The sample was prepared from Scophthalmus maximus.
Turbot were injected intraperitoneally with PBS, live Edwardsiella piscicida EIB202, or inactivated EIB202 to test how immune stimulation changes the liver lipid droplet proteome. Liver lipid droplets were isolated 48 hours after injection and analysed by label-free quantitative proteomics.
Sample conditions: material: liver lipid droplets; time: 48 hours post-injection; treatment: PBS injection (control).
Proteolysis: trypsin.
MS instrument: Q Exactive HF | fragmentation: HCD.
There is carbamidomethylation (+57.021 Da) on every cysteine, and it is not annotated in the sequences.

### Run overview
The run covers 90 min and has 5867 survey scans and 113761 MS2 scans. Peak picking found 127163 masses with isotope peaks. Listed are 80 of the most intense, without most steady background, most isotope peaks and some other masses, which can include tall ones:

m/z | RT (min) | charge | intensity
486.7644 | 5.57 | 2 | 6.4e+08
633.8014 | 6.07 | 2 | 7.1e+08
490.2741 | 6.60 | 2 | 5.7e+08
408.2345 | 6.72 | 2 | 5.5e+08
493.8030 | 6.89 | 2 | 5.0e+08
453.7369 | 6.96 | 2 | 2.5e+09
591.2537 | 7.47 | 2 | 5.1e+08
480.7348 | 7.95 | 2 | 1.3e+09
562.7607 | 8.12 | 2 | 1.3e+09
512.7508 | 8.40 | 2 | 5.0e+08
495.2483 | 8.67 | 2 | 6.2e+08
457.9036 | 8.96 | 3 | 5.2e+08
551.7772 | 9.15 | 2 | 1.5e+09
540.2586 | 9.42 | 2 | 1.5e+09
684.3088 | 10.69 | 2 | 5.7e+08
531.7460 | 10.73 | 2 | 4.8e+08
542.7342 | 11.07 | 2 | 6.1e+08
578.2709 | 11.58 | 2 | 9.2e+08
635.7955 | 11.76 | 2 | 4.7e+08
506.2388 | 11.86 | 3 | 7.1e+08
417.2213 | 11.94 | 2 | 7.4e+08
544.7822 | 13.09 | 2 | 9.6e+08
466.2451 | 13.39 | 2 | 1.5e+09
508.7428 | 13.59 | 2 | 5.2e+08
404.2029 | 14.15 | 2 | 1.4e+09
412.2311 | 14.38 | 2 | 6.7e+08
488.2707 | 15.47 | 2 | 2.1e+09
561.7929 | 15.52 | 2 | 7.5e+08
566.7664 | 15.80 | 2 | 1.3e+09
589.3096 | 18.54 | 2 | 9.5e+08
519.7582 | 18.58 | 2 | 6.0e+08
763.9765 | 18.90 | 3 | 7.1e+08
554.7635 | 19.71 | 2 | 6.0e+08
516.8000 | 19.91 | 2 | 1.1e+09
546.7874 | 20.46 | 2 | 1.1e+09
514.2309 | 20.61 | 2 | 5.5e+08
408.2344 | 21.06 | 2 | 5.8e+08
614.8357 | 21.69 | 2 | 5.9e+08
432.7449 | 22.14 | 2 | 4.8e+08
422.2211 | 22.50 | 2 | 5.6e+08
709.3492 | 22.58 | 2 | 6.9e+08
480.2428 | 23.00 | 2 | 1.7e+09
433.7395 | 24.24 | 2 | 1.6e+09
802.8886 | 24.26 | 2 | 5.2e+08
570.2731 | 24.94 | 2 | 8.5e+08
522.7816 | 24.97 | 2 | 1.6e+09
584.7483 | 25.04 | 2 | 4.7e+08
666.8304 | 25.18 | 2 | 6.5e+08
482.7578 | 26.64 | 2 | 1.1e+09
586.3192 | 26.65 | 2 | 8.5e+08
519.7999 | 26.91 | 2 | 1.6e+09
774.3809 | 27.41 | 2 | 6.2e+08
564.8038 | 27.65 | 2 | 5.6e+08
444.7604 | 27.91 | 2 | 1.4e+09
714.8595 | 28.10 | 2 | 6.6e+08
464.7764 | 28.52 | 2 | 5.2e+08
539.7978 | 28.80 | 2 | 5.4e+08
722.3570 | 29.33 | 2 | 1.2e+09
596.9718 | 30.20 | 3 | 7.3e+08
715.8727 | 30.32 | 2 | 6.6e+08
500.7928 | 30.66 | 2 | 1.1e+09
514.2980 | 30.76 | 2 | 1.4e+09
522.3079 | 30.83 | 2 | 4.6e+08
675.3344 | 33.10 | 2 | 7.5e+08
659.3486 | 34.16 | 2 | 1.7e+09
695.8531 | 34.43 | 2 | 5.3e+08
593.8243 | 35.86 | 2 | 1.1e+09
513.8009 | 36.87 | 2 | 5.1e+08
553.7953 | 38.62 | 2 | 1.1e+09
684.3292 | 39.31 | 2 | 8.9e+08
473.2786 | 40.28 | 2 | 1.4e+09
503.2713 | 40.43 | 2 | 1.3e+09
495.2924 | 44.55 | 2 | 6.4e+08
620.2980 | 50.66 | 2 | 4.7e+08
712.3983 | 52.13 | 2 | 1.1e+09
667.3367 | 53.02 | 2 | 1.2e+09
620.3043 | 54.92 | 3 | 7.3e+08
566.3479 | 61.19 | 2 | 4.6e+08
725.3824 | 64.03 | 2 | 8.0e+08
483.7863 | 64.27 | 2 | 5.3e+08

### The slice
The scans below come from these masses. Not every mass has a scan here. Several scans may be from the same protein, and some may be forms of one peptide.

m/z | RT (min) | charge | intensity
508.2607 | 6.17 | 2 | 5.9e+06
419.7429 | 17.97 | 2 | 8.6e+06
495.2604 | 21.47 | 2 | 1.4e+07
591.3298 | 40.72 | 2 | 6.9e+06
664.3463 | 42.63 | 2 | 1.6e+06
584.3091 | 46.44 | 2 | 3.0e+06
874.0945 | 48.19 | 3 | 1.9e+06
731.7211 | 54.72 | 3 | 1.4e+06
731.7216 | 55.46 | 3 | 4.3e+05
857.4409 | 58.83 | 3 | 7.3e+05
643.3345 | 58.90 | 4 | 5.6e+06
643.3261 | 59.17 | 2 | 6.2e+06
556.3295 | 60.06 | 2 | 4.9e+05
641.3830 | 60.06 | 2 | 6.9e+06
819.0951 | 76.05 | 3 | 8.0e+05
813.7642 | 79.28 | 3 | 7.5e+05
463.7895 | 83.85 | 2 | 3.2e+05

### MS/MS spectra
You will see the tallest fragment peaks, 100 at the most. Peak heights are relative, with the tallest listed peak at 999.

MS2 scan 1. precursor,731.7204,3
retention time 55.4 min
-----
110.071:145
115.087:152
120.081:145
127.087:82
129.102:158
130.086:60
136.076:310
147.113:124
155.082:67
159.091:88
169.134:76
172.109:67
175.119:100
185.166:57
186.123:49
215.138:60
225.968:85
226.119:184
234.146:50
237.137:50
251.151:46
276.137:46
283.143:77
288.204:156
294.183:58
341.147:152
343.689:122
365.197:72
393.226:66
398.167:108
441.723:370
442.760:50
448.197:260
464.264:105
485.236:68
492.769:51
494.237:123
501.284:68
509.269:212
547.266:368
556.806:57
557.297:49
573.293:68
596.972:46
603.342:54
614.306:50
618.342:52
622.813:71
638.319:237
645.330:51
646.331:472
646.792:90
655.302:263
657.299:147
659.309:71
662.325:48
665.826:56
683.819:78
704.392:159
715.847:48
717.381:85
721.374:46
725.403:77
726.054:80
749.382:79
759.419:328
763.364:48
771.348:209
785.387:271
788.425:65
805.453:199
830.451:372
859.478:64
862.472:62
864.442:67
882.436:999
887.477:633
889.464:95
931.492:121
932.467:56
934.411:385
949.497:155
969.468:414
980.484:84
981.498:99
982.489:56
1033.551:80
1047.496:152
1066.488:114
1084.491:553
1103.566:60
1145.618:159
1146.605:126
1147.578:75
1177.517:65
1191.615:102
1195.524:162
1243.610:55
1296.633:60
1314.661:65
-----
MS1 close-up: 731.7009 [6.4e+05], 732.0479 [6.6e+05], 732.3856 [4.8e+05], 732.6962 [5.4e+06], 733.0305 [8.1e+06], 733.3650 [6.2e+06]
Ranked matches:
* IHNVPGVDGLSADITTTVDIR	0.90
Protein: Alpha-mannosidase (SMAX5B_010002, A0A2U9BZ27)
Peak annotations: [(110.071, "immonium H"), (175.119, "y1"), (251.151, "b2"), (288.204, "y2"), (343.689, "y6-H2O++"), (365.197, "b3"), (464.264, "b4"), (492.769, "b10-H2O++"), (603.342, "y5"), (618.342, "b6"), (638.319, "b13++"), (704.392, "y6"), (726.054, "parent-NH3+++"), (788.425, "y15++"), (805.453, "y7"), (889.464, "b9"), (1033.551, "y9"), (1191.615, "y11")]
Likely interfering peptide: YFHVVIAGPQDSPFEGGTFK, 3+, precursor 732.70. Ions: y1 147.113, y2 294.183, b3 448.197, b4 547.266, b6 759.419, y7 785.387, y8 882.436, b8 887.477, y9 969.468, b12 1314.661

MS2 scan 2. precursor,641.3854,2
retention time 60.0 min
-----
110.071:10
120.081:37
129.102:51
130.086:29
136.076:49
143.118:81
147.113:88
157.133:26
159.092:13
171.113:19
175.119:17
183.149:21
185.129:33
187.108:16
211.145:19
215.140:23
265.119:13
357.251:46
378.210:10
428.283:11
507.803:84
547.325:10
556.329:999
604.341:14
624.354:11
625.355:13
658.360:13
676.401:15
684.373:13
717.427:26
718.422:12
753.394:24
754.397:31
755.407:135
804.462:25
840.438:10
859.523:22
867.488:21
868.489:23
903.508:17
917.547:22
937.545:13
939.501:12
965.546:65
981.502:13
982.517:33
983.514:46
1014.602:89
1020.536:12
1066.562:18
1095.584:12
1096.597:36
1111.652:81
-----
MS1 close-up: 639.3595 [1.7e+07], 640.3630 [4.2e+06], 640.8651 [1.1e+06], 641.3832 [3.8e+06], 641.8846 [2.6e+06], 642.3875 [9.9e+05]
Ranked matches:
* GIPPLQTFAPLK	0.99
Protein: Alpha-mannosidase (SMAX5B_010002, A0A2U9BZ27)
Peak annotations: [(120.081, "immonium F"), (129.102, "y1-H2O"), (130.086, "y1-NH3"), (143.118, "a2"), (147.113, "y1"), (171.113, "b2"), (183.149, "internal IP-CO"), (211.145, "internal IP"), (357.251, "y3"), (428.283, "y4"), (507.803, "y9++"), (547.325, "y10-H2O++"), (556.329, "y10++"), (658.360, "internal PLQTFA"), (676.401, "y6"), (684.373, "internal PPLQTF"), (804.462, "y7"), (917.547, "y8"), (1014.602, "y9"), (1111.652, "y10")]
Likely interfering peptide: DVYWLQSITR, 2+, precursor 640.84. Ions: y1 175.119, y5 604.341, y6 717.427, y7 903.508, y8 1066.562

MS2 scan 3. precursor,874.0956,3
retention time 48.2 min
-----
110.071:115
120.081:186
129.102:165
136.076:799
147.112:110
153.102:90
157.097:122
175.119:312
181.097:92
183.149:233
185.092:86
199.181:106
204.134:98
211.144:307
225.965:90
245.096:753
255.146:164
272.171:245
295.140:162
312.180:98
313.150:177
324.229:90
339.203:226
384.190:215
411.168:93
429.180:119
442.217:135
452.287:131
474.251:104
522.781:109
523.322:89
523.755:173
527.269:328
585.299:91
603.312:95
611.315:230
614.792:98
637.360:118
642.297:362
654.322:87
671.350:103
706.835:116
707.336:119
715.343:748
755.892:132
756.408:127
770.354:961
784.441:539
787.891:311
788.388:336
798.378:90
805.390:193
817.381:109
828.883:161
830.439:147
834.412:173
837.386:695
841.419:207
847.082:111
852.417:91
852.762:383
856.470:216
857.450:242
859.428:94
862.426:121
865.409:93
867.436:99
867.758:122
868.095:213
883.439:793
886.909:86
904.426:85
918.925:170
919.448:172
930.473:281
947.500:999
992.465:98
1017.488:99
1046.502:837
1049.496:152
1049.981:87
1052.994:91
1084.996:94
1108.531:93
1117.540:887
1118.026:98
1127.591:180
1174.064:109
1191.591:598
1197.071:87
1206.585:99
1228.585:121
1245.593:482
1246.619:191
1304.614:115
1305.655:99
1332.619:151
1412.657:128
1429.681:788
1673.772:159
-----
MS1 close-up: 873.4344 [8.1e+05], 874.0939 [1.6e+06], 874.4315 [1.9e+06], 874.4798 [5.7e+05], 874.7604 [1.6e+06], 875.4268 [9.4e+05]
Ranked matches:
* LPLQANFYPM[Oxidation]PSQAYIQDSQHR	0.98
Protein: Alpha-mannosidase (SMAX5B_010002, A0A2U9BZ27)
Peak annotations: [(110.071, "immonium H"), (120.081, "immonium F"), (136.076, "immonium Y"), (157.097, "internal PS-CO"), (175.119, "y1"), (183.149, "a2"), (185.092, "internal PS"), (211.144, "b2"), (245.096, "internal PM[Oxidation]"), (295.140, "internal PSQ-H2O"), (312.180, "y2"), (313.150, "internal PSQ"), (324.229, "b3"), (339.203, "internal PLQ"), (384.190, "internal PSQA"), (429.180, "internal PM[Oxidation]PS"), (452.287, "b4"), (523.322, "b5"), (523.755, "y8++"), (527.269, "y4"), (614.792, "y10-NH3++"), (637.360, "b6"), (642.297, "y5"), (671.350, "internal PLQANF"), (706.835, "y12-NH3++"), (707.336, "y12-NH3++ iso1"), (715.343, "y12++"), (770.354, "y6"), (784.441, "b7"), (805.390, "y14-CH4SO++"), (828.883, "y14-NH3++"), (837.386, "y14++"), (852.762, "parent-CH4SO+++"), (868.095, "parent-H2O+++"), (883.439, "y7"), (918.925, "y15++"), (930.473, "b8-NH3"), (947.500, "b8"), (992.465, "y16++"), (1046.502, "y8"), (1052.994, "y18-CH4SO++"), (1084.996, "y18++"), (1117.540, "y9"), (1127.591, "b10-CH4SO"), (1191.591, "b10"), (1245.593, "y10"), (1332.619, "y11"), (1412.657, "y12-NH3"), (1429.681, "y12"), (1673.772, "y14")]

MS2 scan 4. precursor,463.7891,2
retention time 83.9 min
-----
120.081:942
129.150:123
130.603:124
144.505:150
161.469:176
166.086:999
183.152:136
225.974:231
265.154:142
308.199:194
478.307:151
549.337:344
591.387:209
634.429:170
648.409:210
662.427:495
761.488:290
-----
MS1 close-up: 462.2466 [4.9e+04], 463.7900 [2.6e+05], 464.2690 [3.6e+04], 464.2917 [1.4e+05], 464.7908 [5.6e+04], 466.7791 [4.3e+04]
Ranked matches:
* LPPLGLAVF	0.98
Protein: Alpha-mannosidase (SMAX5B_010002, A0A2U9BZ27)
Peak annotations: [(120.081, "immonium F"), (166.086, "y1"), (183.152, "a2"), (265.154, "y2"), (308.199, "b3"), (478.307, "b5"), (549.337, "internal PPLGLA"), (591.387, "b6"), (634.429, "a7"), (662.427, "b7"), (761.488, "b8")]

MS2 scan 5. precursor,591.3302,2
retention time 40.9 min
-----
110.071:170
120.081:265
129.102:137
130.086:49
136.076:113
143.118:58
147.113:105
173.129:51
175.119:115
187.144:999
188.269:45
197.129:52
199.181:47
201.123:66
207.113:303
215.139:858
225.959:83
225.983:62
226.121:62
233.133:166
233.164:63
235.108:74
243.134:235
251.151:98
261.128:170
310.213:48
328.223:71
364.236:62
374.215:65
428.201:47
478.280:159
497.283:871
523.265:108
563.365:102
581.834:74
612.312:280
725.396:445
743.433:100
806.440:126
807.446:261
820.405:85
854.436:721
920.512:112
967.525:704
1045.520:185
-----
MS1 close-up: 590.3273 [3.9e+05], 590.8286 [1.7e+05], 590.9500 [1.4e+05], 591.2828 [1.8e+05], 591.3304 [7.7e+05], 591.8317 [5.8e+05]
Ranked matches:
* TLIELDPAGPR	0.99
Protein: Alpha-mannosidase (SMAX5B_010002, A0A2U9BZ27)
Peak annotations: [(175.119, "y1"), (187.144, "a2"), (197.129, "b2-H2O"), (215.139, "b2"), (226.121, "internal PAG"), (243.134, "internal IE"), (310.213, "b3-H2O"), (328.223, "b3"), (497.283, "y5"), (612.312, "y6"), (725.396, "y7"), (854.436, "y8"), (967.525, "y9")]

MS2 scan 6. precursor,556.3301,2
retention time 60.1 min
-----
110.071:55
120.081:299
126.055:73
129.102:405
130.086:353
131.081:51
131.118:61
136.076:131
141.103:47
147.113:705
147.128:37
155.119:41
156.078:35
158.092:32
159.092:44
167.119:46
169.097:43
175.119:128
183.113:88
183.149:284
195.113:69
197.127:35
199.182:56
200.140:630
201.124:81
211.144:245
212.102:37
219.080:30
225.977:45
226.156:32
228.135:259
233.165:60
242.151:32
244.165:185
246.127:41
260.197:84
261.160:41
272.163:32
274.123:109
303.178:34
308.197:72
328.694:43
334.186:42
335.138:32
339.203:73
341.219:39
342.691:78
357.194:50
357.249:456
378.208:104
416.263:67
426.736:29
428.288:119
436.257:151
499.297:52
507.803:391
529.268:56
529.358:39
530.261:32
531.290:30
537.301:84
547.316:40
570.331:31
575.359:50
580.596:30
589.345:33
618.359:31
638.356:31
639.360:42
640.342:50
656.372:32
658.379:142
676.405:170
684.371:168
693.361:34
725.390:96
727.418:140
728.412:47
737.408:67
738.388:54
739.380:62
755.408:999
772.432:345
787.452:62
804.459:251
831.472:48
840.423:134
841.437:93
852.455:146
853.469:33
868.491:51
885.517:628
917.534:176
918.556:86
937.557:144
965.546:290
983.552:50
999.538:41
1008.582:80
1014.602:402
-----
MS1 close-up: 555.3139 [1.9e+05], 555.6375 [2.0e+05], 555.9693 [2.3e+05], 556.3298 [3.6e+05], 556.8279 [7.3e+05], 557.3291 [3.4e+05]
Compared with scan 2, the neutral mass is about 170.11 Da lighter. The two peak together, so the shorter may have broken off the longer in the ion source. Shared peaks include that scan's y1, y3, y4, y6, y7, y9 and y9++.
Ranked matches:
* PPLQTFAPLK	0.99
Protein: Alpha-mannosidase (SMAX5B_010002, A0A2U9BZ27)
Peak annotations: [(120.081, "immonium F"), (129.102, "y1-H2O"), (130.086, "y1-NH3"), (141.103, "internal AP-CO"), (147.113, "y1"), (167.119, "a2"), (169.097, "internal AP"), (183.149, "internal PL-CO"), (195.113, "b2"), (211.144, "internal PL"), (242.151, "internal LQ"), (260.197, "y2"), (308.197, "b3"), (339.203, "internal PLQ"), (357.249, "y3"), (428.288, "y4"), (436.257, "b4"), (507.803, "y9++"), (537.301, "b5"), (575.359, "y5"), (676.405, "y6"), (684.371, "b6"), (727.418, "a7"), (738.388, "b7-NH3"), (755.408, "b7"), (804.459, "y7"), (852.455, "b8"), (937.557, "a9"), (965.546, "b9"), (1014.602, "y9")]

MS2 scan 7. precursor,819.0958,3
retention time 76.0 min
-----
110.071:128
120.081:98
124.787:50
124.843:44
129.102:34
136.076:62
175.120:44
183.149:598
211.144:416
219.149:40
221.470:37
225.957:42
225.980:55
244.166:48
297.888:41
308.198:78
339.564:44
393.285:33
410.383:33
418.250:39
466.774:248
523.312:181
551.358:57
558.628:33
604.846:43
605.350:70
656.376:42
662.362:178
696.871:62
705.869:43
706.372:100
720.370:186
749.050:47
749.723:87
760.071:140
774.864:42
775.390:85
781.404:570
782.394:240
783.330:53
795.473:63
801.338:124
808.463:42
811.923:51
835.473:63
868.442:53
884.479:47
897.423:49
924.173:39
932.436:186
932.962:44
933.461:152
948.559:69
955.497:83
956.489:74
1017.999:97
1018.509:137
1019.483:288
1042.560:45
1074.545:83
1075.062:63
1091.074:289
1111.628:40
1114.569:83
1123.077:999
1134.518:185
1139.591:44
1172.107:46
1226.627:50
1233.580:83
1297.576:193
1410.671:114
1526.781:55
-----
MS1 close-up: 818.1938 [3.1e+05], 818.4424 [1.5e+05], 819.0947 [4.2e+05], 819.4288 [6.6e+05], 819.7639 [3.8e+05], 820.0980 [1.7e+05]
Ranked matches:
* LPPLGLAVFHLYDSPDSPM[Oxidation]TLR	0.99
Protein: Alpha-mannosidase (SMAX5B_010002, A0A2U9BZ27)
Peak annotations: [(110.071, "immonium H"), (120.081, "immonium F"), (136.076, "immonium Y"), (175.120, "y1"), (183.149, "a2"), (211.144, "b2"), (308.198, "b3"), (523.312, "b10++"), (551.358, "internal PLGLAV"), (656.376, "y6-CH4SO"), (720.370, "y6"), (749.050, "y20+++"), (781.404, "y21+++"), (868.442, "b16++"), (897.423, "y15++"), (932.436, "y8"), (932.962, "y16++"), (1017.999, "y18++"), (1018.509, "y18++ iso1"), (1019.483, "y9"), (1074.545, "y19++"), (1091.074, "y20-CH4SO++"), (1114.569, "y20-NH3++"), (1123.077, "y20++"), (1134.518, "y10"), (1233.580, "y11-CH4SO"), (1297.576, "y11"), (1410.671, "y12")]

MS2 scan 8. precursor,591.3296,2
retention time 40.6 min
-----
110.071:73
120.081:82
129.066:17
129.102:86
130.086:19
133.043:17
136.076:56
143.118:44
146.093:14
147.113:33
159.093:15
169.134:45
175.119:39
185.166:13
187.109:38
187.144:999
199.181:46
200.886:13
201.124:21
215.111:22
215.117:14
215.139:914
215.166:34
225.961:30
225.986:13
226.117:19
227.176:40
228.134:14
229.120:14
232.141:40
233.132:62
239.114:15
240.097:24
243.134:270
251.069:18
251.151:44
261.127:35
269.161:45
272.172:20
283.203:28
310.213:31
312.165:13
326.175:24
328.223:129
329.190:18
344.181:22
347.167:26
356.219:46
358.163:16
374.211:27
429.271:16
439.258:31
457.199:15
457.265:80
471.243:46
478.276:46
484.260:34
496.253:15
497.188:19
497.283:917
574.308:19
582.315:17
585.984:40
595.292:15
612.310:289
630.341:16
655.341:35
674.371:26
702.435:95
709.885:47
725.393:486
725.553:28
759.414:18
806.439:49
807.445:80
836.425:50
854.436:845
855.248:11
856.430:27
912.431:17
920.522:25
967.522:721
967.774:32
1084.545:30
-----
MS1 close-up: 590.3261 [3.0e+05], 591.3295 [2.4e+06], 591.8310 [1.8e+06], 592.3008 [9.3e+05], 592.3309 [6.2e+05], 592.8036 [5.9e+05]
The same precursor as scan 5 and at about the same time. The peaks in common include that scan's b2, b3, y1, y5, y6, y7, y8 and y9.
Ranked matches:
* TLIELDPAGPR	0.99
Protein: Alpha-mannosidase (SMAX5B_010002, A0A2U9BZ27)
Peak annotations: [(129.066, "internal AG"), (175.119, "y1"), (187.144, "a2"), (199.181, "internal LI-CO"), (201.124, "internal LD-CO"), (215.139, "b2"), (226.117, "internal PAG"), (227.176, "internal LI"), (229.120, "internal LD"), (243.134, "internal IE"), (272.172, "y2"), (310.213, "b3-H2O"), (312.165, "y3-NH3"), (328.223, "b3"), (329.190, "y3"), (356.219, "internal LIE"), (358.163, "internal ELD"), (429.271, "a4"), (439.258, "b4-H2O"), (457.265, "b4"), (471.243, "internal IELD"), (484.260, "y9++"), (497.283, "y5"), (612.310, "y6"), (725.393, "y7"), (836.425, "y8-H2O"), (854.436, "y8"), (967.522, "y9")]

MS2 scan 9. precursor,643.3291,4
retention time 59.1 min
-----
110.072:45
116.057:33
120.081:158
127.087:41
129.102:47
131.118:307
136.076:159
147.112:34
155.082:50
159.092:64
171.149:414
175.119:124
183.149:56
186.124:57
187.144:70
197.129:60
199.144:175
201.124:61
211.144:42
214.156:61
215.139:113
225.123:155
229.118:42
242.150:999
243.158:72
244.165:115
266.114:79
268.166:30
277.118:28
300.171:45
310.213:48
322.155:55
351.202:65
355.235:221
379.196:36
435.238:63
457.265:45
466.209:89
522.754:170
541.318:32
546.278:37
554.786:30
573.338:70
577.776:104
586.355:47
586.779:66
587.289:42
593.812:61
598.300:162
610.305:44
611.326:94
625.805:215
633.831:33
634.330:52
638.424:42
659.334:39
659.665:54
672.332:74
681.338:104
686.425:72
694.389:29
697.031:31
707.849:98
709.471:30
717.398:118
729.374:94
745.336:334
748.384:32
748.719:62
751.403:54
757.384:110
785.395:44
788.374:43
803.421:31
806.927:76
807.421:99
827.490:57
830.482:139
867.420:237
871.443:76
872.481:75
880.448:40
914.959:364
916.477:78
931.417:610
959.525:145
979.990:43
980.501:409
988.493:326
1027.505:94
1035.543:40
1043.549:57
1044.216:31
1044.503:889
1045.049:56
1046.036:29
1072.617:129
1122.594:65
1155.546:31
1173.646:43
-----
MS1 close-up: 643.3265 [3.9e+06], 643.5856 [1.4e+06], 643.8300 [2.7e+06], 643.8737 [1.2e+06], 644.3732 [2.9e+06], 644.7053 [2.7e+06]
Ranked matches:
* VVEGPLFSEVVAHYQHFQQTVR	0.90
Protein: Alpha-mannosidase (SMAX5B_010002, A0A2U9BZ27)
Peak annotations: [(110.072, "immonium H"), (120.081, "immonium F"), (136.076, "immonium Y"), (171.149, "a2"), (175.119, "y1"), (199.144, "b2"), (268.166, "internal GPL"), (598.300, "b16+++"), (610.305, "y15+++"), (659.334, "y16+++"), (659.665, "y16+++ iso1"), (672.332, "y10++"), (697.031, "y17+++"), (707.849, "y11++"), (729.374, "y18+++"), (748.384, "y19+++"), (748.719, "y19+++ iso1"), (757.384, "y12++"), (806.927, "y13++"), (871.443, "y14++"), (914.959, "y15++"), (979.990, "y16-NH3++"), (988.493, "y16++"), (1043.549, "y8"), (1045.049, "y17++")]
Likely interfering peptide: LQLWM[Oxidation]YLM[Oxidation]R, 2+, precursor 643.32. Ions: b2 242.150, y2 322.155, b3 355.235, y3 435.238, b4 541.318, y5 745.336, y6 931.417, y7 1044.503

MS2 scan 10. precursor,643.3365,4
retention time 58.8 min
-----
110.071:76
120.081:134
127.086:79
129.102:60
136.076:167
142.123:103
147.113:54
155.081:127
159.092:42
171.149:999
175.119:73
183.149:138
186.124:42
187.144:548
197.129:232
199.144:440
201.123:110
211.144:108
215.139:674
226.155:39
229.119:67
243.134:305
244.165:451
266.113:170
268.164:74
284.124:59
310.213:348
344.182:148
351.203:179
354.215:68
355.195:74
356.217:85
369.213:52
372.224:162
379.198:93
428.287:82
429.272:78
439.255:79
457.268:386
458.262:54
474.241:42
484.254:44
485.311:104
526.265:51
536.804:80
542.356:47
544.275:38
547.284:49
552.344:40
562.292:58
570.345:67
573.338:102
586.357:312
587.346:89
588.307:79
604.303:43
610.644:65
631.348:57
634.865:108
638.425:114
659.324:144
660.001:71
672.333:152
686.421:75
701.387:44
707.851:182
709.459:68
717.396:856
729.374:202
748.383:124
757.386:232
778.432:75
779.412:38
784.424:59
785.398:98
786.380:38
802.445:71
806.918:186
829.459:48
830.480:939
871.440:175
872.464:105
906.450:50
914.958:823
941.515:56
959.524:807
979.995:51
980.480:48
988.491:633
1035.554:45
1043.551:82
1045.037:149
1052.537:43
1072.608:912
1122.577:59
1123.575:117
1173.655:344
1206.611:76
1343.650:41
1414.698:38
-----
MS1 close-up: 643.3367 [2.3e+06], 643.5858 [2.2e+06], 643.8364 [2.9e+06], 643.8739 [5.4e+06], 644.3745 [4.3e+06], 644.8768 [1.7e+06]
The same precursor as scan 9 and at about the same time. The peaks in common include that scan's y13++, y14++, y15++, y16++, y16+++, y17++, y18+++ and y19+++.
Ranked matches:
* VVEGPLFSEVVAHYQHFQQTVR	0.99
Protein: Alpha-mannosidase (SMAX5B_010002, A0A2U9BZ27)
Peak annotations: [(110.071, "immonium H"), (120.081, "immonium F"), (136.076, "immonium Y"), (171.149, "a2"), (175.119, "y1"), (199.144, "b2"), (266.113, "internal EGP-H2O"), (268.164, "internal GPL"), (284.124, "internal EGP"), (631.348, "y5"), (659.324, "y16+++"), (672.333, "y10++"), (707.851, "y11++"), (729.374, "y18+++"), (748.383, "y19+++"), (757.386, "y12++"), (778.432, "y6"), (806.918, "y13++"), (829.459, "b8"), (871.440, "y14++"), (906.450, "y15-NH3++"), (914.958, "y15++"), (979.995, "y16-NH3++"), (988.491, "y16++"), (1043.551, "y8"), (1045.037, "y17++"), (1206.611, "y9"), (1343.650, "y10"), (1414.698, "y11")]
Likely interfering peptide: ITLEIMTLQPK, 2+, precursor 643.87. Ions: y1 147.113, b2 215.139, y2 244.165, y3 372.224, b4 457.268, y4 485.311, y5 586.357, b6 701.387, y6 717.396, y7 830.480, y8 959.524, y9 1072.608, y10 1173.655

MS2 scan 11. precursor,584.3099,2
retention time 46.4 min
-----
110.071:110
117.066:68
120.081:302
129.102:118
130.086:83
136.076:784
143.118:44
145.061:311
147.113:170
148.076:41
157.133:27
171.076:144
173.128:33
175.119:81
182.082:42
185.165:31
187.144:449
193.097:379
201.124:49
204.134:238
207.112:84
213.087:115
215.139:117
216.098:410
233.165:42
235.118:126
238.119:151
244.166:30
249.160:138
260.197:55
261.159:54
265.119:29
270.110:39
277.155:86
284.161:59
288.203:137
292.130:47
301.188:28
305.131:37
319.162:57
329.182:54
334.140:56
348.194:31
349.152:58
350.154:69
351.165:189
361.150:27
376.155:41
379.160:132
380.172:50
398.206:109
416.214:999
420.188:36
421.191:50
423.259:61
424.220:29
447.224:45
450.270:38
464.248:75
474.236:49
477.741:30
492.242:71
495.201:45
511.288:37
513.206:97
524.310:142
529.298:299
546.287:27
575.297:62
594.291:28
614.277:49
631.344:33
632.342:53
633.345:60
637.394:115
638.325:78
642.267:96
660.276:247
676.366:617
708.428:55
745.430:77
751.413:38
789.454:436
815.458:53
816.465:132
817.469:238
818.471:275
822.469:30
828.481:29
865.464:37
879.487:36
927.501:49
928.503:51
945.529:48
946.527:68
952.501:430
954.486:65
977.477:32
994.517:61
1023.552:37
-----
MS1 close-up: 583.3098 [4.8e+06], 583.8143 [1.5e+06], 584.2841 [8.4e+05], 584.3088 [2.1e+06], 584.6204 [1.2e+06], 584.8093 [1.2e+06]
Ranked matches:
* SGAYLFLPDGK	0.90
Protein: Alpha-mannosidase (SMAX5B_010002, A0A2U9BZ27)
Peak annotations: [(117.066, "a2"), (120.081, "immonium F"), (129.102, "y1-H2O"), (130.086, "y1-NH3"), (136.076, "immonium Y"), (145.061, "b2"), (147.113, "y1"), (204.134, "y2"), (213.087, "internal PD"), (216.098, "b3"), (233.165, "internal LF-CO"), (249.160, "internal YL-CO"), (261.159, "internal LF"), (270.110, "internal PDG"), (277.155, "internal YL"), (292.130, "internal GAY"), (319.162, "y3"), (348.194, "internal AYL"), (351.165, "a4"), (361.150, "b4-H2O"), (379.160, "b4"), (398.206, "y4-H2O"), (416.214, "y4"), (424.220, "internal YLF"), (464.248, "a5"), (474.236, "b5-H2O"), (492.242, "b5"), (511.288, "y5-H2O"), (529.298, "y5"), (575.297, "parent-H2O++"), (676.366, "y6"), (789.454, "y7"), (1023.552, "y9")]
Likely interfering peptide: HPYDFPDGNALTYIK, 3+, precursor 584.28. Ions: b2 235.118, y2 260.197, y3 423.259, b4 513.206, y4 524.310, y5 637.394, b5 660.276, y6 708.428, y7 822.469, y9 994.517

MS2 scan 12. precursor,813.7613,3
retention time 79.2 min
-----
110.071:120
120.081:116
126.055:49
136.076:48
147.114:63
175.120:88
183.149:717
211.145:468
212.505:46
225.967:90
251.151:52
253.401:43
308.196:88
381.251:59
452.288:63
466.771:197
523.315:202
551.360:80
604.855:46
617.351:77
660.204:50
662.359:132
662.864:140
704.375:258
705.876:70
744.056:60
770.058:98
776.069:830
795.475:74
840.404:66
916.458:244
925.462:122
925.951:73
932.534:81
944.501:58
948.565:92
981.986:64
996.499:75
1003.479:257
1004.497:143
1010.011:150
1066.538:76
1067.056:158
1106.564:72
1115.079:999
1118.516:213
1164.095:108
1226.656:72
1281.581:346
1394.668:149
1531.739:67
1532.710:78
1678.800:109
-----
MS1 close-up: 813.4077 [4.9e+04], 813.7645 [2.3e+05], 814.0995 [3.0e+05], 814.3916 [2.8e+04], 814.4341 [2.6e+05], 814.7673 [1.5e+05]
Against scan 7, the neutral mass is about 16.00 Da lighter. Recurring here: scan 7's b2, b3, b10++ and y1. Moved by the same mass: scan 7's y6 to 704.375, y9 to 1003.479, y10 to 1118.516, y11 to 1281.581, y12 to 1394.668.
Ranked matches:
* LPPLGLAVFHLYDSPDSPMTLR	0.99
Protein: Alpha-mannosidase (SMAX5B_010002, A0A2U9BZ27)
Peak annotations: [(110.071, "immonium H"), (120.081, "immonium F"), (136.076, "immonium Y"), (175.120, "y1"), (183.149, "a2"), (211.145, "b2"), (251.151, "internal HL"), (308.196, "b3"), (381.251, "internal PLGL"), (452.288, "internal PLGLA"), (523.315, "b10++"), (551.360, "internal PLGLAV"), (617.351, "y5"), (704.375, "y6"), (776.069, "y21+++"), (916.458, "y8"), (1003.479, "y9"), (1010.011, "y18++"), (1066.538, "y19++"), (1106.564, "y20-NH3++"), (1115.079, "y20++"), (1118.516, "y10"), (1281.581, "y11"), (1394.668, "y12"), (1531.739, "y13"), (1678.800, "y14")]

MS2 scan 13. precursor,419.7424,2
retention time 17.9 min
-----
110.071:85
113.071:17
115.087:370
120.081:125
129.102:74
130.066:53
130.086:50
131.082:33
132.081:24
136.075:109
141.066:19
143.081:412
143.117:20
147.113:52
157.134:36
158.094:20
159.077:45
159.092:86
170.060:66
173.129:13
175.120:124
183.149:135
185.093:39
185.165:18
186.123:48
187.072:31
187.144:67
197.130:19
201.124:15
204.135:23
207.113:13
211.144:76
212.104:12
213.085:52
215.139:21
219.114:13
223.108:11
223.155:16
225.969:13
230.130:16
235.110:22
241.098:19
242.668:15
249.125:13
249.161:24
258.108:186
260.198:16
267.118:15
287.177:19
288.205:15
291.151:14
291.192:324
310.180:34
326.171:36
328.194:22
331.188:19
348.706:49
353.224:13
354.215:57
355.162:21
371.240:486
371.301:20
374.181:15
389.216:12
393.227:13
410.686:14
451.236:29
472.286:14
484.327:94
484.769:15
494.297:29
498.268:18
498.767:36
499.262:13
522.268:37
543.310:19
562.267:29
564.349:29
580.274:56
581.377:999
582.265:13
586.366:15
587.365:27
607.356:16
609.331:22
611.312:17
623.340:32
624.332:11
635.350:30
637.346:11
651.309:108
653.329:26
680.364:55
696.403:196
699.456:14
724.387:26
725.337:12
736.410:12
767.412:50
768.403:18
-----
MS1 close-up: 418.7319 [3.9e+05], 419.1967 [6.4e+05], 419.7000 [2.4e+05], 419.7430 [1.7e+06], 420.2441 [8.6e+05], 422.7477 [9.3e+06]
Ranked matches:
* AADPLPVR	0.99
Protein: Alpha-mannosidase (SMAX5B_010002, A0A2U9BZ27)
Peak annotations: [(115.087, "a2"), (143.081, "b2"), (158.094, "y1-NH3"), (159.077, "internal AD-CO"), (175.120, "y1"), (183.149, "internal PL-CO"), (185.093, "internal DP-CO"), (187.072, "internal AD"), (197.130, "internal PV"), (211.144, "internal PL"), (213.085, "internal DP"), (242.668, "y4++"), (258.108, "b3"), (291.192, "y5++"), (326.171, "internal DPL"), (348.706, "y6++"), (354.215, "y3-NH3"), (355.162, "b4"), (371.240, "y3"), (484.327, "y4"), (564.349, "y5-NH3"), (581.377, "y5"), (696.403, "y6")]

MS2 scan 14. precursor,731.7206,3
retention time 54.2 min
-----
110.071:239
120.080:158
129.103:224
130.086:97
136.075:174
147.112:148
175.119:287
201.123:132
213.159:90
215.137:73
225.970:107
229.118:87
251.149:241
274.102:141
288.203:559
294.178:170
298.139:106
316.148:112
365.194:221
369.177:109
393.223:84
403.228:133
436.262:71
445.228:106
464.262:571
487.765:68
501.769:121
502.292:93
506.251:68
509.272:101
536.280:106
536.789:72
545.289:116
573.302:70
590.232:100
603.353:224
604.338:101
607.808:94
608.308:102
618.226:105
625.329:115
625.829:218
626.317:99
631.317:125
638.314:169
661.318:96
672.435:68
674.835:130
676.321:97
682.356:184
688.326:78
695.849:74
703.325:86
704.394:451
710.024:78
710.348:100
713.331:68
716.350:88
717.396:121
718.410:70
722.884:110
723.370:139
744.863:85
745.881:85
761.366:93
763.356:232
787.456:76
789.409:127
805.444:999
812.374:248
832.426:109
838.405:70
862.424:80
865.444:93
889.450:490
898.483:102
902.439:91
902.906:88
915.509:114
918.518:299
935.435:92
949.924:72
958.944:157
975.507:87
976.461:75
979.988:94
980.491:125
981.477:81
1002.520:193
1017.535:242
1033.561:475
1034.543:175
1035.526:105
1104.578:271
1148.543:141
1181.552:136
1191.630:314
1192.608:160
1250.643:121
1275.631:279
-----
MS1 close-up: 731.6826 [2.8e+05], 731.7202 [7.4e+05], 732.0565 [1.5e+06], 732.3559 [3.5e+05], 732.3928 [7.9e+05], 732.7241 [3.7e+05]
The same precursor as scan 1. Recurring here: that scan's b13++, y1, y2, y5, y6, y7, y9 and y11.
Ranked matches:
* IHNVPGVDGLSADITTTVDIR	0.99
Protein: Alpha-mannosidase (SMAX5B_010002, A0A2U9BZ27)
Peak annotations: [(110.071, "immonium H"), (175.119, "y1"), (201.123, "internal LS"), (215.137, "internal IT"), (229.118, "internal DI"), (251.149, "b2"), (274.102, "internal SAD"), (288.203, "y2"), (298.139, "internal TVD-H2O"), (316.148, "internal TVD"), (365.194, "b3"), (369.177, "internal PGVD"), (403.228, "y3"), (445.228, "b9++"), (464.262, "b4"), (501.769, "b10++"), (502.292, "y4"), (536.280, "b11-H2O++"), (545.289, "b11++"), (603.353, "y5"), (638.314, "b13++"), (704.394, "y6"), (717.396, "b7"), (805.444, "y7"), (832.426, "b8"), (865.444, "y17++"), (889.450, "b9"), (918.518, "y8"), (1002.520, "b10"), (1033.561, "y9"), (1104.578, "y10"), (1191.630, "y11"), (1275.631, "b13")]

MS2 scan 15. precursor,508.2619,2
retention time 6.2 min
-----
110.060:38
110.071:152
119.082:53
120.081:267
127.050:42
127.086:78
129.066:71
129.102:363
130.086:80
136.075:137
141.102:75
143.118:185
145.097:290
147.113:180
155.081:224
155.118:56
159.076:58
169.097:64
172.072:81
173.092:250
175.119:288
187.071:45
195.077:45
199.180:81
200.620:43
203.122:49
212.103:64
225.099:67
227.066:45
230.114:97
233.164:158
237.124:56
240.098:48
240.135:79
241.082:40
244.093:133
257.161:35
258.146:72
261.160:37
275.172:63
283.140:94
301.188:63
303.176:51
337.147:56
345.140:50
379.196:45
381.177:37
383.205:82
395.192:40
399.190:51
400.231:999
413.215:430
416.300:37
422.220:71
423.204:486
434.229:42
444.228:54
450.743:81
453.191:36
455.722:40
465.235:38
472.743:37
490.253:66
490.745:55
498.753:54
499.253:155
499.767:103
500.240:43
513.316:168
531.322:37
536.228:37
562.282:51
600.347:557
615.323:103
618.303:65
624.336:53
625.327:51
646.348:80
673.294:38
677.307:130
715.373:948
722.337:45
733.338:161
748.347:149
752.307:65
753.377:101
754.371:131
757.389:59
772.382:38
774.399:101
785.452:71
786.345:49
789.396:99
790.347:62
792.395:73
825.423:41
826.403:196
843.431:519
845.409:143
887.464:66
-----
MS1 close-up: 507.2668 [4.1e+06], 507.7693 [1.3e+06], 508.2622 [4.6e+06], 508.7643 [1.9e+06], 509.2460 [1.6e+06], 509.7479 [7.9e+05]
Ranked matches:
* ATQDSLPQR	0.99
Protein: Alpha-mannosidase (SMAX5B_010002, A0A2U9BZ27)
Peak annotations: [(145.097, "a2"), (155.081, "b2-H2O"), (173.092, "b2"), (175.119, "y1"), (212.103, "internal TQ-H2O"), (230.114, "internal TQ"), (244.093, "internal QD"), (257.161, "y4++"), (283.140, "b3-H2O"), (303.176, "y2"), (345.140, "internal TQD"), (383.205, "y3-NH3"), (400.231, "y3"), (413.215, "y7-H2O++"), (422.220, "y7++"), (472.743, "y8++"), (499.253, "parent-H2O++"), (513.316, "y4"), (600.347, "y5"), (715.373, "y6"), (825.423, "y7-H2O"), (826.403, "y7-NH3"), (843.431, "y7")]

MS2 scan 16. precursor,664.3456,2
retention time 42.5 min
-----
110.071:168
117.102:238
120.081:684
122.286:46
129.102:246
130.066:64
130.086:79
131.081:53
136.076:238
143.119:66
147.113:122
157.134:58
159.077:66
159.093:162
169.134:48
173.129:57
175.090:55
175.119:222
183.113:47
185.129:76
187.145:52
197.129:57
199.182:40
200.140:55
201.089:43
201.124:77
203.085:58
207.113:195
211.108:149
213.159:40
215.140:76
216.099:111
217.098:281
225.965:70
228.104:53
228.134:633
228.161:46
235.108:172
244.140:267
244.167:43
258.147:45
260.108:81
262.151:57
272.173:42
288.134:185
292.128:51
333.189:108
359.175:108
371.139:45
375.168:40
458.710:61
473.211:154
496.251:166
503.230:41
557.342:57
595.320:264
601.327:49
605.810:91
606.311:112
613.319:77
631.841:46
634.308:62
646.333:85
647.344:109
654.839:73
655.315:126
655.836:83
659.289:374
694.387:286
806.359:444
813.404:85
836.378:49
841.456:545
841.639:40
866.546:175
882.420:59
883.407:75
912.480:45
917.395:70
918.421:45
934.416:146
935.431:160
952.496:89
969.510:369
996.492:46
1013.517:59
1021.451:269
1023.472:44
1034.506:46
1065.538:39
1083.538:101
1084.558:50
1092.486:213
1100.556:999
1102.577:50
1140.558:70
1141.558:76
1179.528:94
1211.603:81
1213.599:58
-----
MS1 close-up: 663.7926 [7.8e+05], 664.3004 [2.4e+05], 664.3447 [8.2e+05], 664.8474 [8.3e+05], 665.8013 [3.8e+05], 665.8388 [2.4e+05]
Ranked matches:
* VQMQFVVYGTR	0.99
Protein: Alpha-mannosidase (SMAX5B_010002, A0A2U9BZ27)
Peak annotations: [(120.081, "immonium F"), (131.081, "internal GT-CO"), (136.076, "immonium Y"), (159.077, "internal GT"), (175.119, "y1"), (200.140, "a2"), (211.108, "b2-NH3"), (228.134, "b2"), (260.108, "internal QM"), (333.189, "y3"), (359.175, "b3"), (496.251, "y4"), (595.320, "y5"), (605.810, "y10-H2O++"), (606.311, "a5"), (634.308, "b5"), (655.836, "parent-NH3++"), (694.387, "y6"), (841.456, "y7"), (952.496, "y8-NH3"), (969.510, "y8"), (1034.506, "b9-H2O"), (1083.538, "y9-NH3"), (1100.556, "y9")]

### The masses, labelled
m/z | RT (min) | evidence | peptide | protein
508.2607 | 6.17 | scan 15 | ATQDSLPQR | Alpha-mannosidase (A0A2U9BZ27)
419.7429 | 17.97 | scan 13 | AADPLPVR | Alpha-mannosidase (A0A2U9BZ27)
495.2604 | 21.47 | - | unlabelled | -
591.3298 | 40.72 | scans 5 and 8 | TLIELDPAGPR | Alpha-mannosidase (A0A2U9BZ27)
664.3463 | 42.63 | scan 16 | VQMQFVVYGTR | Alpha-mannosidase (A0A2U9BZ27)
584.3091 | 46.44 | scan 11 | SGAYLFLPDGK | Alpha-mannosidase (A0A2U9BZ27)
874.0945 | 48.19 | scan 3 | LPLQANFYPM[Oxidation]PSQAYIQDSQHR | Alpha-mannosidase (A0A2U9BZ27)
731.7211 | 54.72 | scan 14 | IHNVPGVDGLSADITTTVDIR | Alpha-mannosidase (A0A2U9BZ27)
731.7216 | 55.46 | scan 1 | IHNVPGVDGLSADITTTVDIR | Alpha-mannosidase (A0A2U9BZ27)
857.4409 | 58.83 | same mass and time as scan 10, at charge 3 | VVEGPLFSEVVAHYQHFQQTVR | Alpha-mannosidase (A0A2U9BZ27)
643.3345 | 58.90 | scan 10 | VVEGPLFSEVVAHYQHFQQTVR | Alpha-mannosidase (A0A2U9BZ27)
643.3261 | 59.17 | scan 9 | VVEGPLFSEVVAHYQHFQQTVR | Alpha-mannosidase (A0A2U9BZ27)
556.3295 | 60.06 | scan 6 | PPLQTFAPLK | Alpha-mannosidase (A0A2U9BZ27)
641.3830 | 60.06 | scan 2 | GIPPLQTFAPLK | Alpha-mannosidase (A0A2U9BZ27)
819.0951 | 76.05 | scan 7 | LPPLGLAVFHLYDSPDSPM[Oxidation]TLR | Alpha-mannosidase (A0A2U9BZ27)
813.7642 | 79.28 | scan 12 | LPPLGLAVFHLYDSPDSPMTLR | Alpha-mannosidase (A0A2U9BZ27)
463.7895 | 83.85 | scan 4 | LPPLGLAVF | Alpha-mannosidase (A0A2U9BZ27)

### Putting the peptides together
- Scans 1, 2, 3, 4, 5, 6, 7, 8, 9, 10, 11, 12, 13, 14, 15 and 16: 12 peptides of Alpha-mannosidase (SMAX5B_010002, A0A2U9BZ27). These scans cover residues 630-649, 711-732, 748-755, 796-806, 812-822, 836-878, 917-938 and 1035-1046 of its 1152 residues.